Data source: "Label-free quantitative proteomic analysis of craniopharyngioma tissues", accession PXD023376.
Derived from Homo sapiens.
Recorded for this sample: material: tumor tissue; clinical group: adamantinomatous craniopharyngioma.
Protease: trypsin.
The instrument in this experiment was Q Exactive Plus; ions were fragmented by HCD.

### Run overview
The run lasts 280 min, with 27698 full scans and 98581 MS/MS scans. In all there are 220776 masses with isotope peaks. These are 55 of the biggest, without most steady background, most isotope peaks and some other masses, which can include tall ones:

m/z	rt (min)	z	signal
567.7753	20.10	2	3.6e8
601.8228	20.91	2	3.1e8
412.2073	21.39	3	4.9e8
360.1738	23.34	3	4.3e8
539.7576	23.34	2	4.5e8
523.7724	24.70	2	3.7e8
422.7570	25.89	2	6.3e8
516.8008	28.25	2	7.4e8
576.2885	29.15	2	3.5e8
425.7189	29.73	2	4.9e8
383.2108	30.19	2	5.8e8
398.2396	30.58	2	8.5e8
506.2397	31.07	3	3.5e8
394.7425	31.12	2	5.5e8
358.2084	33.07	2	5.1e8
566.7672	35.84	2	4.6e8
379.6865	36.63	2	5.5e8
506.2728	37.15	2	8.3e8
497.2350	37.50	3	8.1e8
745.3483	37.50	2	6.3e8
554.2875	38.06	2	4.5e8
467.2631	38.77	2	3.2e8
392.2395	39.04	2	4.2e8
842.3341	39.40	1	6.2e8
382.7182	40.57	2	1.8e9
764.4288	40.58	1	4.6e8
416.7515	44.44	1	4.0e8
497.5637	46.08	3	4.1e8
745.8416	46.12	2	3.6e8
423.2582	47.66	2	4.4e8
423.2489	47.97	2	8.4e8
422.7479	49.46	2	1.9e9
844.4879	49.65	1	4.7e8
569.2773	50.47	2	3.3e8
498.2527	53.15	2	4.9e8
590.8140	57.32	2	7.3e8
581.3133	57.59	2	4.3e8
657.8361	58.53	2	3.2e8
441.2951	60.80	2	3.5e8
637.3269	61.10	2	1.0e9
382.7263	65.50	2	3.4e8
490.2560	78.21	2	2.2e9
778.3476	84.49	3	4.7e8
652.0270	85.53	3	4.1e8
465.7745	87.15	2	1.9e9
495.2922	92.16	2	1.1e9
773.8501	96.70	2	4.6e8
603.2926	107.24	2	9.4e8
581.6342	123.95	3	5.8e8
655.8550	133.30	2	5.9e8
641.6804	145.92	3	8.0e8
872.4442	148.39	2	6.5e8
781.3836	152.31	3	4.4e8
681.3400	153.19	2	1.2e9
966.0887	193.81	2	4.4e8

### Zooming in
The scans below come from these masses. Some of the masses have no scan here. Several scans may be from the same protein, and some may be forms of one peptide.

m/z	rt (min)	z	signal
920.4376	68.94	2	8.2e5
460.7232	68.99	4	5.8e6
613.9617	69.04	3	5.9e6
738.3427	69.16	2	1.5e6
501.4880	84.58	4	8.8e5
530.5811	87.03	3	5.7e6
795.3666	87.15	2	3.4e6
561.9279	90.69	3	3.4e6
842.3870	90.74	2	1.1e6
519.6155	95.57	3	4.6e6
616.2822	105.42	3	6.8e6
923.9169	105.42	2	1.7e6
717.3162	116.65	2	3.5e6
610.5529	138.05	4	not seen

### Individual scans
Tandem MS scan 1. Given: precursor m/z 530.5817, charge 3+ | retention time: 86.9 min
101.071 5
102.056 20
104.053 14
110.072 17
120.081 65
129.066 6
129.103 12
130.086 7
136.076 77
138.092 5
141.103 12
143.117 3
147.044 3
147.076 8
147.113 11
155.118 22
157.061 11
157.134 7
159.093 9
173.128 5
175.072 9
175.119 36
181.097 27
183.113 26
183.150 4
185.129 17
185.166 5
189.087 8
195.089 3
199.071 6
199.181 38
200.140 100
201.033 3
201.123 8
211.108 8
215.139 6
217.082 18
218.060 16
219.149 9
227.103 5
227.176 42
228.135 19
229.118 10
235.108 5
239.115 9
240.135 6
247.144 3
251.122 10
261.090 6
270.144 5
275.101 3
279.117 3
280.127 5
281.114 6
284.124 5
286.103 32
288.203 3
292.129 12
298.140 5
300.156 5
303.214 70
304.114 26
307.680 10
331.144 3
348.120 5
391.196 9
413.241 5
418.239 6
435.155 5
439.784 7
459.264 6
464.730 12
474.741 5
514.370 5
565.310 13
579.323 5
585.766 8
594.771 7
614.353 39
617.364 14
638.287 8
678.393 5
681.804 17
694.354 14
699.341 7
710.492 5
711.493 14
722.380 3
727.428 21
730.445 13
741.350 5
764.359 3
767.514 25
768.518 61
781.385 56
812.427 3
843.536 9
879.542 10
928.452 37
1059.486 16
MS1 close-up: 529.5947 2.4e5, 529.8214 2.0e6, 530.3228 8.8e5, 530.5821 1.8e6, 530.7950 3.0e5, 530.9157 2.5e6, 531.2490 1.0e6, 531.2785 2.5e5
Annotation: 175.119 = y1, 303.214 = y2, 418.239 = y3, 565.310 = y4, 694.354 = y5, 781.385 = y6, 391.196 = y6++, 928.452 = y7, 464.730 = y7++, 1059.486 = y8, 594.771 = y9++, 638.287 = y10++, 681.804 = y11++, 228.135 = b2, 764.359 = y6-NH3, 585.766 = y9-H2O++, 211.108 = b2-NH3, 298.140 = b3-NH3, 200.140 = a2, 286.103 = int SSE-H2O, 304.114 = int SSE, 348.120 = int SEM, 435.155 = int SSEM, 102.056 = E immonium, 104.053 = M immonium, 120.081 = F immonium
Best candidate: NLSSEMFSEFDKR
Confidence: 0.99

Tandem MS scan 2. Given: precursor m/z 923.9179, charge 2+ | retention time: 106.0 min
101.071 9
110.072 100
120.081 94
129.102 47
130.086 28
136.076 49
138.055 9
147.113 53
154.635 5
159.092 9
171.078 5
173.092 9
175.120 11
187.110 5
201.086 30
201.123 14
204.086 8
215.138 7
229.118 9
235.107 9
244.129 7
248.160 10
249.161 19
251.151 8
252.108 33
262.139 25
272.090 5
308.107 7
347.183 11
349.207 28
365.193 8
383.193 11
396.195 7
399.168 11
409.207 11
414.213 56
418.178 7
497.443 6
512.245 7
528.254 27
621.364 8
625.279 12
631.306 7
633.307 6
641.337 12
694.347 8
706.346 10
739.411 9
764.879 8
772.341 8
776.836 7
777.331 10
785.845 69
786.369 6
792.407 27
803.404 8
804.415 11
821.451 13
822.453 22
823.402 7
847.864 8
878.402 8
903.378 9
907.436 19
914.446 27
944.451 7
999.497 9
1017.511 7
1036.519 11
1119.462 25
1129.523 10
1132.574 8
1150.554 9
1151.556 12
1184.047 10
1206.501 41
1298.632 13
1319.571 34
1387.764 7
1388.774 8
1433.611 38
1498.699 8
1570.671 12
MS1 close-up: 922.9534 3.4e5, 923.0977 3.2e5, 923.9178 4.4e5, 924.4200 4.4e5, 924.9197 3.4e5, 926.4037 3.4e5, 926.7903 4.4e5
Annotation: 147.113 = y1, 262.139 = y2, 409.207 = y3, 625.279 = y5, 772.341 = y6, 903.378 = y7, 1119.462 = y9, 1206.501 = y10, 1319.571 = y11, 1433.611 = y12, 1570.671 = y13, 785.845 = y13++, 414.213 = b3, 528.254 = b4, 641.337 = b5, 944.451 = b8, 129.102 = y1-H2O, 130.086 = y1-NH3, 244.129 = y2-H2O, 776.836 = y13-H2O++, 777.331 = y13-NH3++, 396.195 = b3-H2O, 249.161 = a2, 201.123 = int LS, 235.107 = int FS, 251.151 = int IH, 252.108 = int HN, 365.193 = int IHN, 110.072 = H immonium, 120.081 = F immonium, 136.076 = Y immonium
Best candidate: YIHNLSSEMFSEFDK
Confidence: 0.99

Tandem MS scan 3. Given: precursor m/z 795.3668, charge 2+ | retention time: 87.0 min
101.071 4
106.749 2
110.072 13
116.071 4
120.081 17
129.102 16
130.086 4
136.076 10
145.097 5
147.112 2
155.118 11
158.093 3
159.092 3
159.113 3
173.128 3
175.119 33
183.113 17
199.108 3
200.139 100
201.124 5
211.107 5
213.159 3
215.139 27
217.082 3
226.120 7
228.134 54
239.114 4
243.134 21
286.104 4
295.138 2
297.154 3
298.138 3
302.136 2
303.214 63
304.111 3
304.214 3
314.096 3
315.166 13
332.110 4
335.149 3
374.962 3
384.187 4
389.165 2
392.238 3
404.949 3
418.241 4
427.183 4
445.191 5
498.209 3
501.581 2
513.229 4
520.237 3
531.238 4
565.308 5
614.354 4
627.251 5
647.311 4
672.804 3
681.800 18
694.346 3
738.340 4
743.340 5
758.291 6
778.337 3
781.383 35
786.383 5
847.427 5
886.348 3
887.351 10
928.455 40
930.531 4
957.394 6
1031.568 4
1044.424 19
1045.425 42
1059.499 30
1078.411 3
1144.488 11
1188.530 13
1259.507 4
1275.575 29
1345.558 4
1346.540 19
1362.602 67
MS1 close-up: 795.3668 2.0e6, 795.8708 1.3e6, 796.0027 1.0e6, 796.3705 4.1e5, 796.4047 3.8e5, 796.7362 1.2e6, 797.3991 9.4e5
Same neutral mass as scan 1, at another charge and at about the same time. Shared peaks include scan 1's y2, y3, y4, y5, y6, y7, y8 and y11++.
Annotation: 175.119 = y1, 303.214 = y2, 418.241 = y3, 565.308 = y4, 694.346 = y5, 781.383 = y6, 928.455 = y7, 1059.499 = y8, 1188.530 = y9, 1275.575 = y10, 1362.602 = y11, 681.800 = y11++, 738.340 = y12++, 228.134 = b2, 315.166 = b3, 531.238 = b5, 158.093 = y1-NH3, 1345.558 = y11-NH3, 672.804 = y11-H2O++, 211.107 = b2-NH3, 297.154 = b3-H2O, 298.138 = b3-NH3, 384.187 = b4-H2O, 513.229 = b5-H2O, 200.139 = a2, 173.128 = int LS-CO, 183.113 = int LS-H2O, 201.124 = int LS, 217.082 = int SE, 520.237 = int EFDK, 120.081 = F immonium
Best candidate: NLSSEMFSEFDKR
Confidence: 0.99

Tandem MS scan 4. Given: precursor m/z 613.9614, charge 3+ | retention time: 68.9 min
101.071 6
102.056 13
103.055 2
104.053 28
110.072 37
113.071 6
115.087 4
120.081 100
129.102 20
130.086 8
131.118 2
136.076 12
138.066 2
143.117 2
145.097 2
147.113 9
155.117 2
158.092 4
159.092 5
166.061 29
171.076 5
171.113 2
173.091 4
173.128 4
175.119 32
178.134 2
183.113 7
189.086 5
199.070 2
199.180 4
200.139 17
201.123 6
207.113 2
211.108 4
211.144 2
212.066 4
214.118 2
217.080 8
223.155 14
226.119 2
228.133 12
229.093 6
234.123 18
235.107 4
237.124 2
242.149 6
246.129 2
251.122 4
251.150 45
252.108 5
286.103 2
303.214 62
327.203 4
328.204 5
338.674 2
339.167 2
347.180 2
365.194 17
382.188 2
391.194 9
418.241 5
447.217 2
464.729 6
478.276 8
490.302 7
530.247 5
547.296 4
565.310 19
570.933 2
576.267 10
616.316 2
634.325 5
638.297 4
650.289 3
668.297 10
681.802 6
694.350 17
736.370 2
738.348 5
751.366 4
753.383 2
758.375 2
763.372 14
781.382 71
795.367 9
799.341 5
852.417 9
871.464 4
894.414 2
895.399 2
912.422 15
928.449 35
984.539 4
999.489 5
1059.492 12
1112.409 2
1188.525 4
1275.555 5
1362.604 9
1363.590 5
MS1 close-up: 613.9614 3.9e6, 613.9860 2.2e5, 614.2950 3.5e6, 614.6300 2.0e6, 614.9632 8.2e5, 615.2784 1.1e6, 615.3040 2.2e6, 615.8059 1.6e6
Compared with scan 1, the neutral mass is about 250.14 Da heavier. The peaks in common include that scan's y1, y2, y3, y5, y7, y7++ and y11++. Shifted by that mass: that scan's b2 to 478.276 (b4 here).
Annotation: 175.119 = y1, 303.214 = y2, 418.241 = y3, 694.350 = y5, 928.449 = y7, 464.729 = y7++, 1188.525 = y9, 1362.604 = y11, 681.802 = y11++, 738.348 = y12++, 795.367 = y13++, 576.267 = y14+++, 251.150 = b2, 365.194 = b3, 478.276 = b4, 565.310 = b5, 781.382 = b7, 391.194 = b7++, 912.422 = b8, 1059.492 = b9, 530.247 = b9++, 1275.555 = b11, 158.092 = y1-NH3, 338.674 = y5-H2O++, 339.167 = y5-NH3++, 347.180 = b3-H2O, 547.296 = b5-H2O, 634.325 = b6-H2O, 763.372 = b7-H2O, 382.188 = b7-H2O++, 894.414 = b8-H2O, 895.399 = b8-NH3, 223.155 = a2, 753.383 = a7, 173.128 = int LS-CO, 183.113 = int LS-H2O, 189.086 = int SE-CO, 199.070 = int SE-H2O, 200.139 = int NL-CO, 201.123 = int LS, 207.113 = int FS-CO, 217.080 = int SE, 228.133 = int NL, 235.107 = int FS, 252.108 = int HN, 102.056 = E immonium, 104.053 = M immonium, 110.072 = H immonium, 120.081 = F immonium
Best candidate: IHNLSSEMFSEFDKR
Confidence: 0.99

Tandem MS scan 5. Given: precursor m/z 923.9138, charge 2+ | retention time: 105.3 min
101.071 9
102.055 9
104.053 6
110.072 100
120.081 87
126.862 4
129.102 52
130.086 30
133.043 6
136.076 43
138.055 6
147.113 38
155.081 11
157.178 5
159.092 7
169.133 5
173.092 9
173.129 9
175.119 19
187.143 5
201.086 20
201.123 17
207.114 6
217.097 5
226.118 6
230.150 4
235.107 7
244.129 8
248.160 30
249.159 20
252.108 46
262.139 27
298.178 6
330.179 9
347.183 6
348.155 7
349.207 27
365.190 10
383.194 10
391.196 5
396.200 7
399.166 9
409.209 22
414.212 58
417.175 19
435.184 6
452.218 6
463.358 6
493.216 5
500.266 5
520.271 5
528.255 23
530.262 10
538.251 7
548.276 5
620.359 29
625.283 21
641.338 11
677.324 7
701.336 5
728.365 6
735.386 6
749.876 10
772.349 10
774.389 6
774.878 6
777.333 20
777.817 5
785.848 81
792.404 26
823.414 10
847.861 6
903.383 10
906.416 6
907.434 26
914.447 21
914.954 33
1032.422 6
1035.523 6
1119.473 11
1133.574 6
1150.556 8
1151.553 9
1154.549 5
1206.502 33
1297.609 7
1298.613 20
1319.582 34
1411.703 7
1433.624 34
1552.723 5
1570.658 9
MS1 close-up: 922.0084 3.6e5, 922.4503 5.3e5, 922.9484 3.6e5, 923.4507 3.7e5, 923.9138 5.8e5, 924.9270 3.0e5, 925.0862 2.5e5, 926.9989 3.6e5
Same precursor as scan 2. The peaks in common include scan 2's y6, y7, y9, y10, y11, y12, y13 and y13++.
Annotation: 147.113 = y1, 262.139 = y2, 409.209 = y3, 538.251 = y4, 625.283 = y5, 772.349 = y6, 903.383 = y7, 1032.422 = y8, 1119.473 = y9, 1206.502 = y10, 1319.582 = y11, 1433.624 = y12, 1570.658 = y13, 785.848 = y13++, 414.212 = b3, 528.255 = b4, 641.338 = b5, 728.365 = b6, 129.102 = y1-H2O, 130.086 = y1-NH3, 244.129 = y2-H2O, 391.196 = y3-H2O, 777.333 = y13-NH3++, 396.200 = b3-H2O, 249.159 = a2, 173.129 = int LS-CO, 201.123 = int LS, 207.114 = int FS-CO, 217.097 = int FS-H2O, 235.107 = int FS, 252.108 = int HN, 365.190 = int IHN, 102.055 = E immonium, 104.053 = M immonium, 110.072 = H immonium, 120.081 = F immonium, 136.076 = Y immonium
Best candidate: YIHNLSSEMFSEFDK
Confidence: 0.99

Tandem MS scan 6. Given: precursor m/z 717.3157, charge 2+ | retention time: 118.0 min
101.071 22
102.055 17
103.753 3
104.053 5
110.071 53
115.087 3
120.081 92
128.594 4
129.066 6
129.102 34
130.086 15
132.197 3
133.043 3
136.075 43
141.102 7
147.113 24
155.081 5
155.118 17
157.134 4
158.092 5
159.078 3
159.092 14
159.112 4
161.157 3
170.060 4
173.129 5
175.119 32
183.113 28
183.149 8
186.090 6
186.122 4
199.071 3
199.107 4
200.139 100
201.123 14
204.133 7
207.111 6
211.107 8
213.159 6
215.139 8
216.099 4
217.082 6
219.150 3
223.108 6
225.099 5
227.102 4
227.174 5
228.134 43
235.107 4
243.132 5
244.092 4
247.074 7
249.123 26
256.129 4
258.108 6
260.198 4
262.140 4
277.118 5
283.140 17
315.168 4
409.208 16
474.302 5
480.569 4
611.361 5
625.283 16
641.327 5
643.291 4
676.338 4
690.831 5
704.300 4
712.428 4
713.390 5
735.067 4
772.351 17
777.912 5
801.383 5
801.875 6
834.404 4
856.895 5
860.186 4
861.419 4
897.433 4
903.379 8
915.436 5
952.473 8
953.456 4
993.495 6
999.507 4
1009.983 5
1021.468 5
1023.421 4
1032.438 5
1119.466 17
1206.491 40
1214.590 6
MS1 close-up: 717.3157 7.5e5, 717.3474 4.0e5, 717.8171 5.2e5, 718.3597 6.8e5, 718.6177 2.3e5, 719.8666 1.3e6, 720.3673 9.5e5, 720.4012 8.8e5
Against scan 3, this peptide measures about 156.10 Da lighter. The peaks in common include scan 3's b2 and b3. Moved by the same mass: scan 3's y2 to 147.113 (y1 here), y3 to 262.140 (y2 here), y4 to 409.208 (y3 here), y6 to 625.283 (y5 here), y7 to 772.351 (y6 here).
Annotation: 147.113 = y1, 262.140 = y2, 409.208 = y3, 625.283 = y5, 772.351 = y6, 1032.438 = y8, 1119.466 = y9, 1206.491 = y10, 228.134 = b2, 315.168 = b3, 129.102 = y1-H2O, 130.086 = y1-NH3, 211.107 = b2-NH3, 200.139 = a2, 102.055 = E immonium, 104.053 = M immonium, 120.081 = F immonium
Best candidate: NLSSEMFSEFDK
Confidence: 0.99

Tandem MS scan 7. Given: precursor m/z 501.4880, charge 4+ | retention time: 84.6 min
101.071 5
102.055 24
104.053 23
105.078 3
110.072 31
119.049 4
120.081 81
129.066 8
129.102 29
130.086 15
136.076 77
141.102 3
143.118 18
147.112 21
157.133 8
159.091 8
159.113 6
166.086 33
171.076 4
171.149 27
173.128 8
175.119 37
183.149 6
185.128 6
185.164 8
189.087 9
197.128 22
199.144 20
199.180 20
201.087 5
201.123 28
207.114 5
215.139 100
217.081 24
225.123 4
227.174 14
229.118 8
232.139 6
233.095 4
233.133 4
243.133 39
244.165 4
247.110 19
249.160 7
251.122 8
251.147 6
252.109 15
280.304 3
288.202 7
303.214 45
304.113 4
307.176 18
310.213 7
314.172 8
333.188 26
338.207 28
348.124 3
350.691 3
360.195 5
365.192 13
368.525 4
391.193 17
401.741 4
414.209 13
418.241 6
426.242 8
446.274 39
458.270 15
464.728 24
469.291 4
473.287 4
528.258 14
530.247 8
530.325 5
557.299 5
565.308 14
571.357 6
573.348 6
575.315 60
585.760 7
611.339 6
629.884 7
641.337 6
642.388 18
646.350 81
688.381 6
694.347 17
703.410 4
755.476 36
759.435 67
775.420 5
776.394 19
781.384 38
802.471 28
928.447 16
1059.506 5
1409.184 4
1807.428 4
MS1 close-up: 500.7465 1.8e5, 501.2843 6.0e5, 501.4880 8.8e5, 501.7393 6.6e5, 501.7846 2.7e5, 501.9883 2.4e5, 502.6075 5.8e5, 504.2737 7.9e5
Against scan 2, this peptide measures about 156.10 Da heavier. Shared peaks include that scan's b3, b4 and b5. Moved by the same mass: scan 2's y1 to 303.214 (y2 here), y2 to 418.241 (y3 here), y3 to 565.308 (y4 here), y5 to 781.384 (y6 here), y6 to 928.447 (y7 here).
Annotation: 175.119 = y1, 303.214 = y2, 418.241 = y3, 565.308 = y4, 694.347 = y5, 781.384 = y6, 391.193 = y6++, 928.447 = y7, 464.728 = y7++, 1059.506 = y8, 530.247 = y8++, 414.209 = b3, 528.258 = b4, 641.337 = b5, 585.760 = y9-H2O++, 249.160 = a2, 304.113 = int SSE, 348.124 = int SEM, 365.192 = int IHN, 102.055 = E immonium, 104.053 = M immonium, 110.072 = H immonium, 120.081 = F immonium, 136.076 = Y immonium
Best candidate: YIHNLSSEMFSEFDKR
Confidence: 0.99

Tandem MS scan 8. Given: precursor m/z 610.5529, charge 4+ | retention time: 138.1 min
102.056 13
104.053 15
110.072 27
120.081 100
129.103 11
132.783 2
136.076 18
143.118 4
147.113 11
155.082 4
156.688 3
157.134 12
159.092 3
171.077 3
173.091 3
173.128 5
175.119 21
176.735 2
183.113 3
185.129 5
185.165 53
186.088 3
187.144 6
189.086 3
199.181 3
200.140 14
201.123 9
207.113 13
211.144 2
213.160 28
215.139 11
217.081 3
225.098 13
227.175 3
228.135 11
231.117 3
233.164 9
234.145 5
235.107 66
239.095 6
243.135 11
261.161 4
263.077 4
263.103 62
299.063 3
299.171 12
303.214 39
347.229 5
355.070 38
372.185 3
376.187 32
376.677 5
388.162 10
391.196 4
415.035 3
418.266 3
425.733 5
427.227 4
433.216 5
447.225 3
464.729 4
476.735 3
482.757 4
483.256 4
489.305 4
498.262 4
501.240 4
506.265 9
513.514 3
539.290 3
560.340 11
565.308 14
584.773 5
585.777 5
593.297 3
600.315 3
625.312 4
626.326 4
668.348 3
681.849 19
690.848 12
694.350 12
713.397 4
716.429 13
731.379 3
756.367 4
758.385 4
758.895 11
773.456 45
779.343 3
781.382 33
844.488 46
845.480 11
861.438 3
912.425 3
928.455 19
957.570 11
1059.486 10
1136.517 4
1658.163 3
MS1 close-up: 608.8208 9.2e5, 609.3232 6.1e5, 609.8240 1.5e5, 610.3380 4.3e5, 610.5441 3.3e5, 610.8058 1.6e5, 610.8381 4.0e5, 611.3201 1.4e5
Relative to scan 7, the neutral mass is about 436.26 Da heavier. Recurring here: scan 7's y2, y4, y5, y6, y6++, y7, y7++ and y8.
Annotation: 175.119 = y1, 303.214 = y2, 565.308 = y4, 694.350 = y5, 781.382 = y6, 391.196 = y6++, 928.455 = y7, 464.729 = y7++, 1059.486 = y8, 213.160 = b2, 600.315 = b5, 713.397 = b6, 425.733 = b7++, 482.757 = b8++, 539.290 = b9++, 626.326 = b11++, 690.848 = b12++, 756.367 = b13++, 681.849 = b12-H2O++, 185.165 = a2, 173.128 = int LS-CO, 183.113 = int LS-H2O, 189.086 = int SE-CO, 200.140 = int NL-CO, 201.123 = int LS, 207.113 = int FS-CO, 217.081 = int SE, 225.098 = int SH, 228.135 = int NL, 235.107 = int FS, 263.103 = int FD, 388.162 = int SHY, 102.056 = E immonium, 104.053 = M immonium, 110.072 = H immonium, 120.081 = F immonium, 136.076 = Y immonium, 483.256 = b8++ isotope
Best candidate: VLSHYIHNLSSEMFSEFDKR
Confidence: 0.99

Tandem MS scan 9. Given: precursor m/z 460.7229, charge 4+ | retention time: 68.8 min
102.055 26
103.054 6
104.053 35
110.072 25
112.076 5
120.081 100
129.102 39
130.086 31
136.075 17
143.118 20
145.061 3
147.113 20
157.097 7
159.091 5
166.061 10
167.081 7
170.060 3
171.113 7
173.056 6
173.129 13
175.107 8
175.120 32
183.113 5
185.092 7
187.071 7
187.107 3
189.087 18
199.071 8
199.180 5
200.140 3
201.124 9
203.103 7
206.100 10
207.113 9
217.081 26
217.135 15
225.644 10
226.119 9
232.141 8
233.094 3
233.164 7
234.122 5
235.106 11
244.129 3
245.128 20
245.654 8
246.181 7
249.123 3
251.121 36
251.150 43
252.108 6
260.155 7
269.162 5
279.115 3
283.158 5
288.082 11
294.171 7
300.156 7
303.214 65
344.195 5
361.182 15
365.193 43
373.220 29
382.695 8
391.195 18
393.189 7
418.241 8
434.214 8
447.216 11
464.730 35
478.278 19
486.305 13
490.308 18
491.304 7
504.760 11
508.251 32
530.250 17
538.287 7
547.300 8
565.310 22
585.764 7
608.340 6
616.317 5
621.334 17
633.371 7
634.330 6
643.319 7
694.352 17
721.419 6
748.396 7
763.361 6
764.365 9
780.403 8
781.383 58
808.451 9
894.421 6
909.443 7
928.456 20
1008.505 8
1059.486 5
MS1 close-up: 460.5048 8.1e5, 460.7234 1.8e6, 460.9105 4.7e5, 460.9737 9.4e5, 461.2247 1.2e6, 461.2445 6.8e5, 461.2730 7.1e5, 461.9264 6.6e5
Same neutral mass as scan 4, at another charge and at about the same time. Recurring here: that scan's b9, b9++, y1, y2, y3, y5, y7 and y7++.
Annotation: 175.120 = y1, 303.214 = y2, 418.241 = y3, 694.352 = y5, 928.456 = y7, 464.730 = y7++, 251.150 = b2, 365.193 = b3, 478.278 = b4, 565.310 = b5, 283.158 = b5++, 781.383 = b7, 391.195 = b7++, 1059.486 = b9, 530.250 = b9++, 585.764 = y9-H2O++, 547.300 = b5-H2O, 634.330 = b6-H2O, 764.365 = b7-NH3, 894.421 = b8-H2O, 173.129 = int LS-CO, 183.113 = int LS-H2O, 189.087 = int SE-CO, 199.071 = int SE-H2O, 201.124 = int LS, 207.113 = int FS-CO, 217.081 = int SE, 235.106 = int FS, 244.129 = int DK, 251.121 = int MF-CO, 252.108 = int HN, 279.115 = int MF, 102.055 = E immonium, 104.053 = M immonium, 110.072 = H immonium, 120.081 = F immonium
Best candidate: IHNLSSEMFSEFDKR
Confidence: 0.99

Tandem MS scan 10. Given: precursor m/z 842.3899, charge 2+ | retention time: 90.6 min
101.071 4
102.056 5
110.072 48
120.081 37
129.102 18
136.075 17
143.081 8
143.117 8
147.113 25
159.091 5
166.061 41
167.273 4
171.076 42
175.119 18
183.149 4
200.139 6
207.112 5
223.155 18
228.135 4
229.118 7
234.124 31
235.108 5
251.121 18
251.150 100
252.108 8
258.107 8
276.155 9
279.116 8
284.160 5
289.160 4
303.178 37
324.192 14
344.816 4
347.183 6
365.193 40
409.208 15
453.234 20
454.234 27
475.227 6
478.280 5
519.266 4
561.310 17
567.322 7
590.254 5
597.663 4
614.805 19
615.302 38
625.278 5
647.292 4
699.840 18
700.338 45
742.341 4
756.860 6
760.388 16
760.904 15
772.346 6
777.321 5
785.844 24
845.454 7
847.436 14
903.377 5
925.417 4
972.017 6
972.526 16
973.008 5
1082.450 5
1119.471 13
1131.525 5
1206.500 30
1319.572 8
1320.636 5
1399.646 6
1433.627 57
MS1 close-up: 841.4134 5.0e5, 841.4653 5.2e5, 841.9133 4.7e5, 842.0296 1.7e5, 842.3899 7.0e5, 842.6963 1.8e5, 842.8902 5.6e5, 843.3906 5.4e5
Compared with scan 4, the neutral mass is about 156.10 Da lighter. The peaks in common include that scan's b2, b3 and b4. Moved by the same mass: scan 4's y2 to 147.113 (y1 here), y7 to 772.346 (y6 here), y11 to 1206.500 (y10 here).
Annotation: 147.113 = y1, 409.208 = y3, 625.278 = y5, 772.346 = y6, 903.377 = y7, 1119.471 = y9, 1206.500 = y10, 1319.572 = y11, 1433.627 = y12, 785.844 = y13++, 251.150 = b2, 365.193 = b3, 478.280 = b4, 129.102 = y1-H2O, 777.321 = y13-NH3++, 347.183 = b3-H2O, 223.155 = a2, 102.056 = E immonium, 110.072 = H immonium, 120.081 = F immonium
Best candidate: IHNLSSEMFSEFDK
Confidence: 0.99

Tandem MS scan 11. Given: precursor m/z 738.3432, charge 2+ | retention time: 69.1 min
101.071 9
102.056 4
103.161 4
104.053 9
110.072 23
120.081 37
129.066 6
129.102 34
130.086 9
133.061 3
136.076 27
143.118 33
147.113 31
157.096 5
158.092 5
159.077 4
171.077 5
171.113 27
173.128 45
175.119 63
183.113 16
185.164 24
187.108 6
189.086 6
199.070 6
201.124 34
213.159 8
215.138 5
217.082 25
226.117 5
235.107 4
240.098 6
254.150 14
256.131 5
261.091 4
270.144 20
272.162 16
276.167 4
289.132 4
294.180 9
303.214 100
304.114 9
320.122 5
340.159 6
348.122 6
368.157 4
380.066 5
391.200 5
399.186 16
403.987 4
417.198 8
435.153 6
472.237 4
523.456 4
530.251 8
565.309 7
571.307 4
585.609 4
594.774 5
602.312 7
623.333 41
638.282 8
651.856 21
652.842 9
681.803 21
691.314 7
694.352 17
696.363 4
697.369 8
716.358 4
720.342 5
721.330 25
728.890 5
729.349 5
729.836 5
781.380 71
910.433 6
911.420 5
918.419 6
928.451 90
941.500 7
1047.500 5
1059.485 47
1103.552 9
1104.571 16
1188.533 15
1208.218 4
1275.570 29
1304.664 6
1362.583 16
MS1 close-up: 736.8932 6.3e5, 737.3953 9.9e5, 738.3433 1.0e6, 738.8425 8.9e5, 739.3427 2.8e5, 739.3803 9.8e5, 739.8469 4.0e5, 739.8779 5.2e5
Compared with scan 3, this peptide measures about 114.05 Da lighter. Recurring here: that scan's y5, y6, y7, y8, y9, y10, y11 and y11++. Shifted by that mass: scan 3's b3 to 201.124 (b2 here), b5 to 417.198 (b4 here).
Annotation: 175.119 = y1, 303.214 = y2, 565.309 = y4, 694.352 = y5, 781.380 = y6, 391.200 = y6++, 928.451 = y7, 1059.485 = y8, 530.251 = y8++, 1188.533 = y9, 594.774 = y9++, 1275.570 = y10, 638.282 = y10++, 1362.583 = y11, 681.803 = y11++, 201.124 = b2, 417.198 = b4, 158.092 = y1-NH3, 910.433 = y7-H2O, 911.420 = y7-NH3, 183.113 = b2-H2O, 270.144 = b3-H2O, 399.186 = b4-H2O, 173.128 = a2, 729.349 = precursor-H2O++, 729.836 = precursor-NH3++, 189.086 = int SE-CO, 199.070 = int SE-H2O, 217.082 = int SE, 235.107 = int FS, 261.091 = int EM, 304.114 = int SSE, 348.122 = int SEM, 435.153 = int SSEM, 102.056 = E immonium, 104.053 = M immonium, 120.081 = F immonium
Best candidate: LSSEMFSEFDKR
Confidence: 0.99

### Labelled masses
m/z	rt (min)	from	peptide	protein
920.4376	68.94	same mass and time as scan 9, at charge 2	IHNLSSEMFSEFDKR	PRL
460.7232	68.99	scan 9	IHNLSSEMFSEFDKR	PRL
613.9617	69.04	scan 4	IHNLSSEMFSEFDKR	PRL
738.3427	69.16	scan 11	LSSEMFSEFDKR	PRL
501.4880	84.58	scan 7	YIHNLSSEMFSEFDKR	PRL
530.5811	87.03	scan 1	NLSSEMFSEFDKR	PRL
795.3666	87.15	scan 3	NLSSEMFSEFDKR	PRL
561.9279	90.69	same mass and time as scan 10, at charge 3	IHNLSSEMFSEFDK	PRL
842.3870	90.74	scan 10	IHNLSSEMFSEFDK	PRL
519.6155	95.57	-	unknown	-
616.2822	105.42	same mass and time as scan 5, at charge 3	YIHNLSSEMFSEFDK	PRL
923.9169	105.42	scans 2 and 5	YIHNLSSEMFSEFDK	PRL
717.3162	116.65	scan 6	NLSSEMFSEFDK	PRL
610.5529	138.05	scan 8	VLSHYIHNLSSEMFSEFDKR	PRL

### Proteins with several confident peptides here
- Scans 1, 2, 3, 4, 5, 6, 7, 8, 9, 10 and 11: 8 peptides of Prolactin (PRL, P01236). These scans cover residues 52-71 of its 227 residues.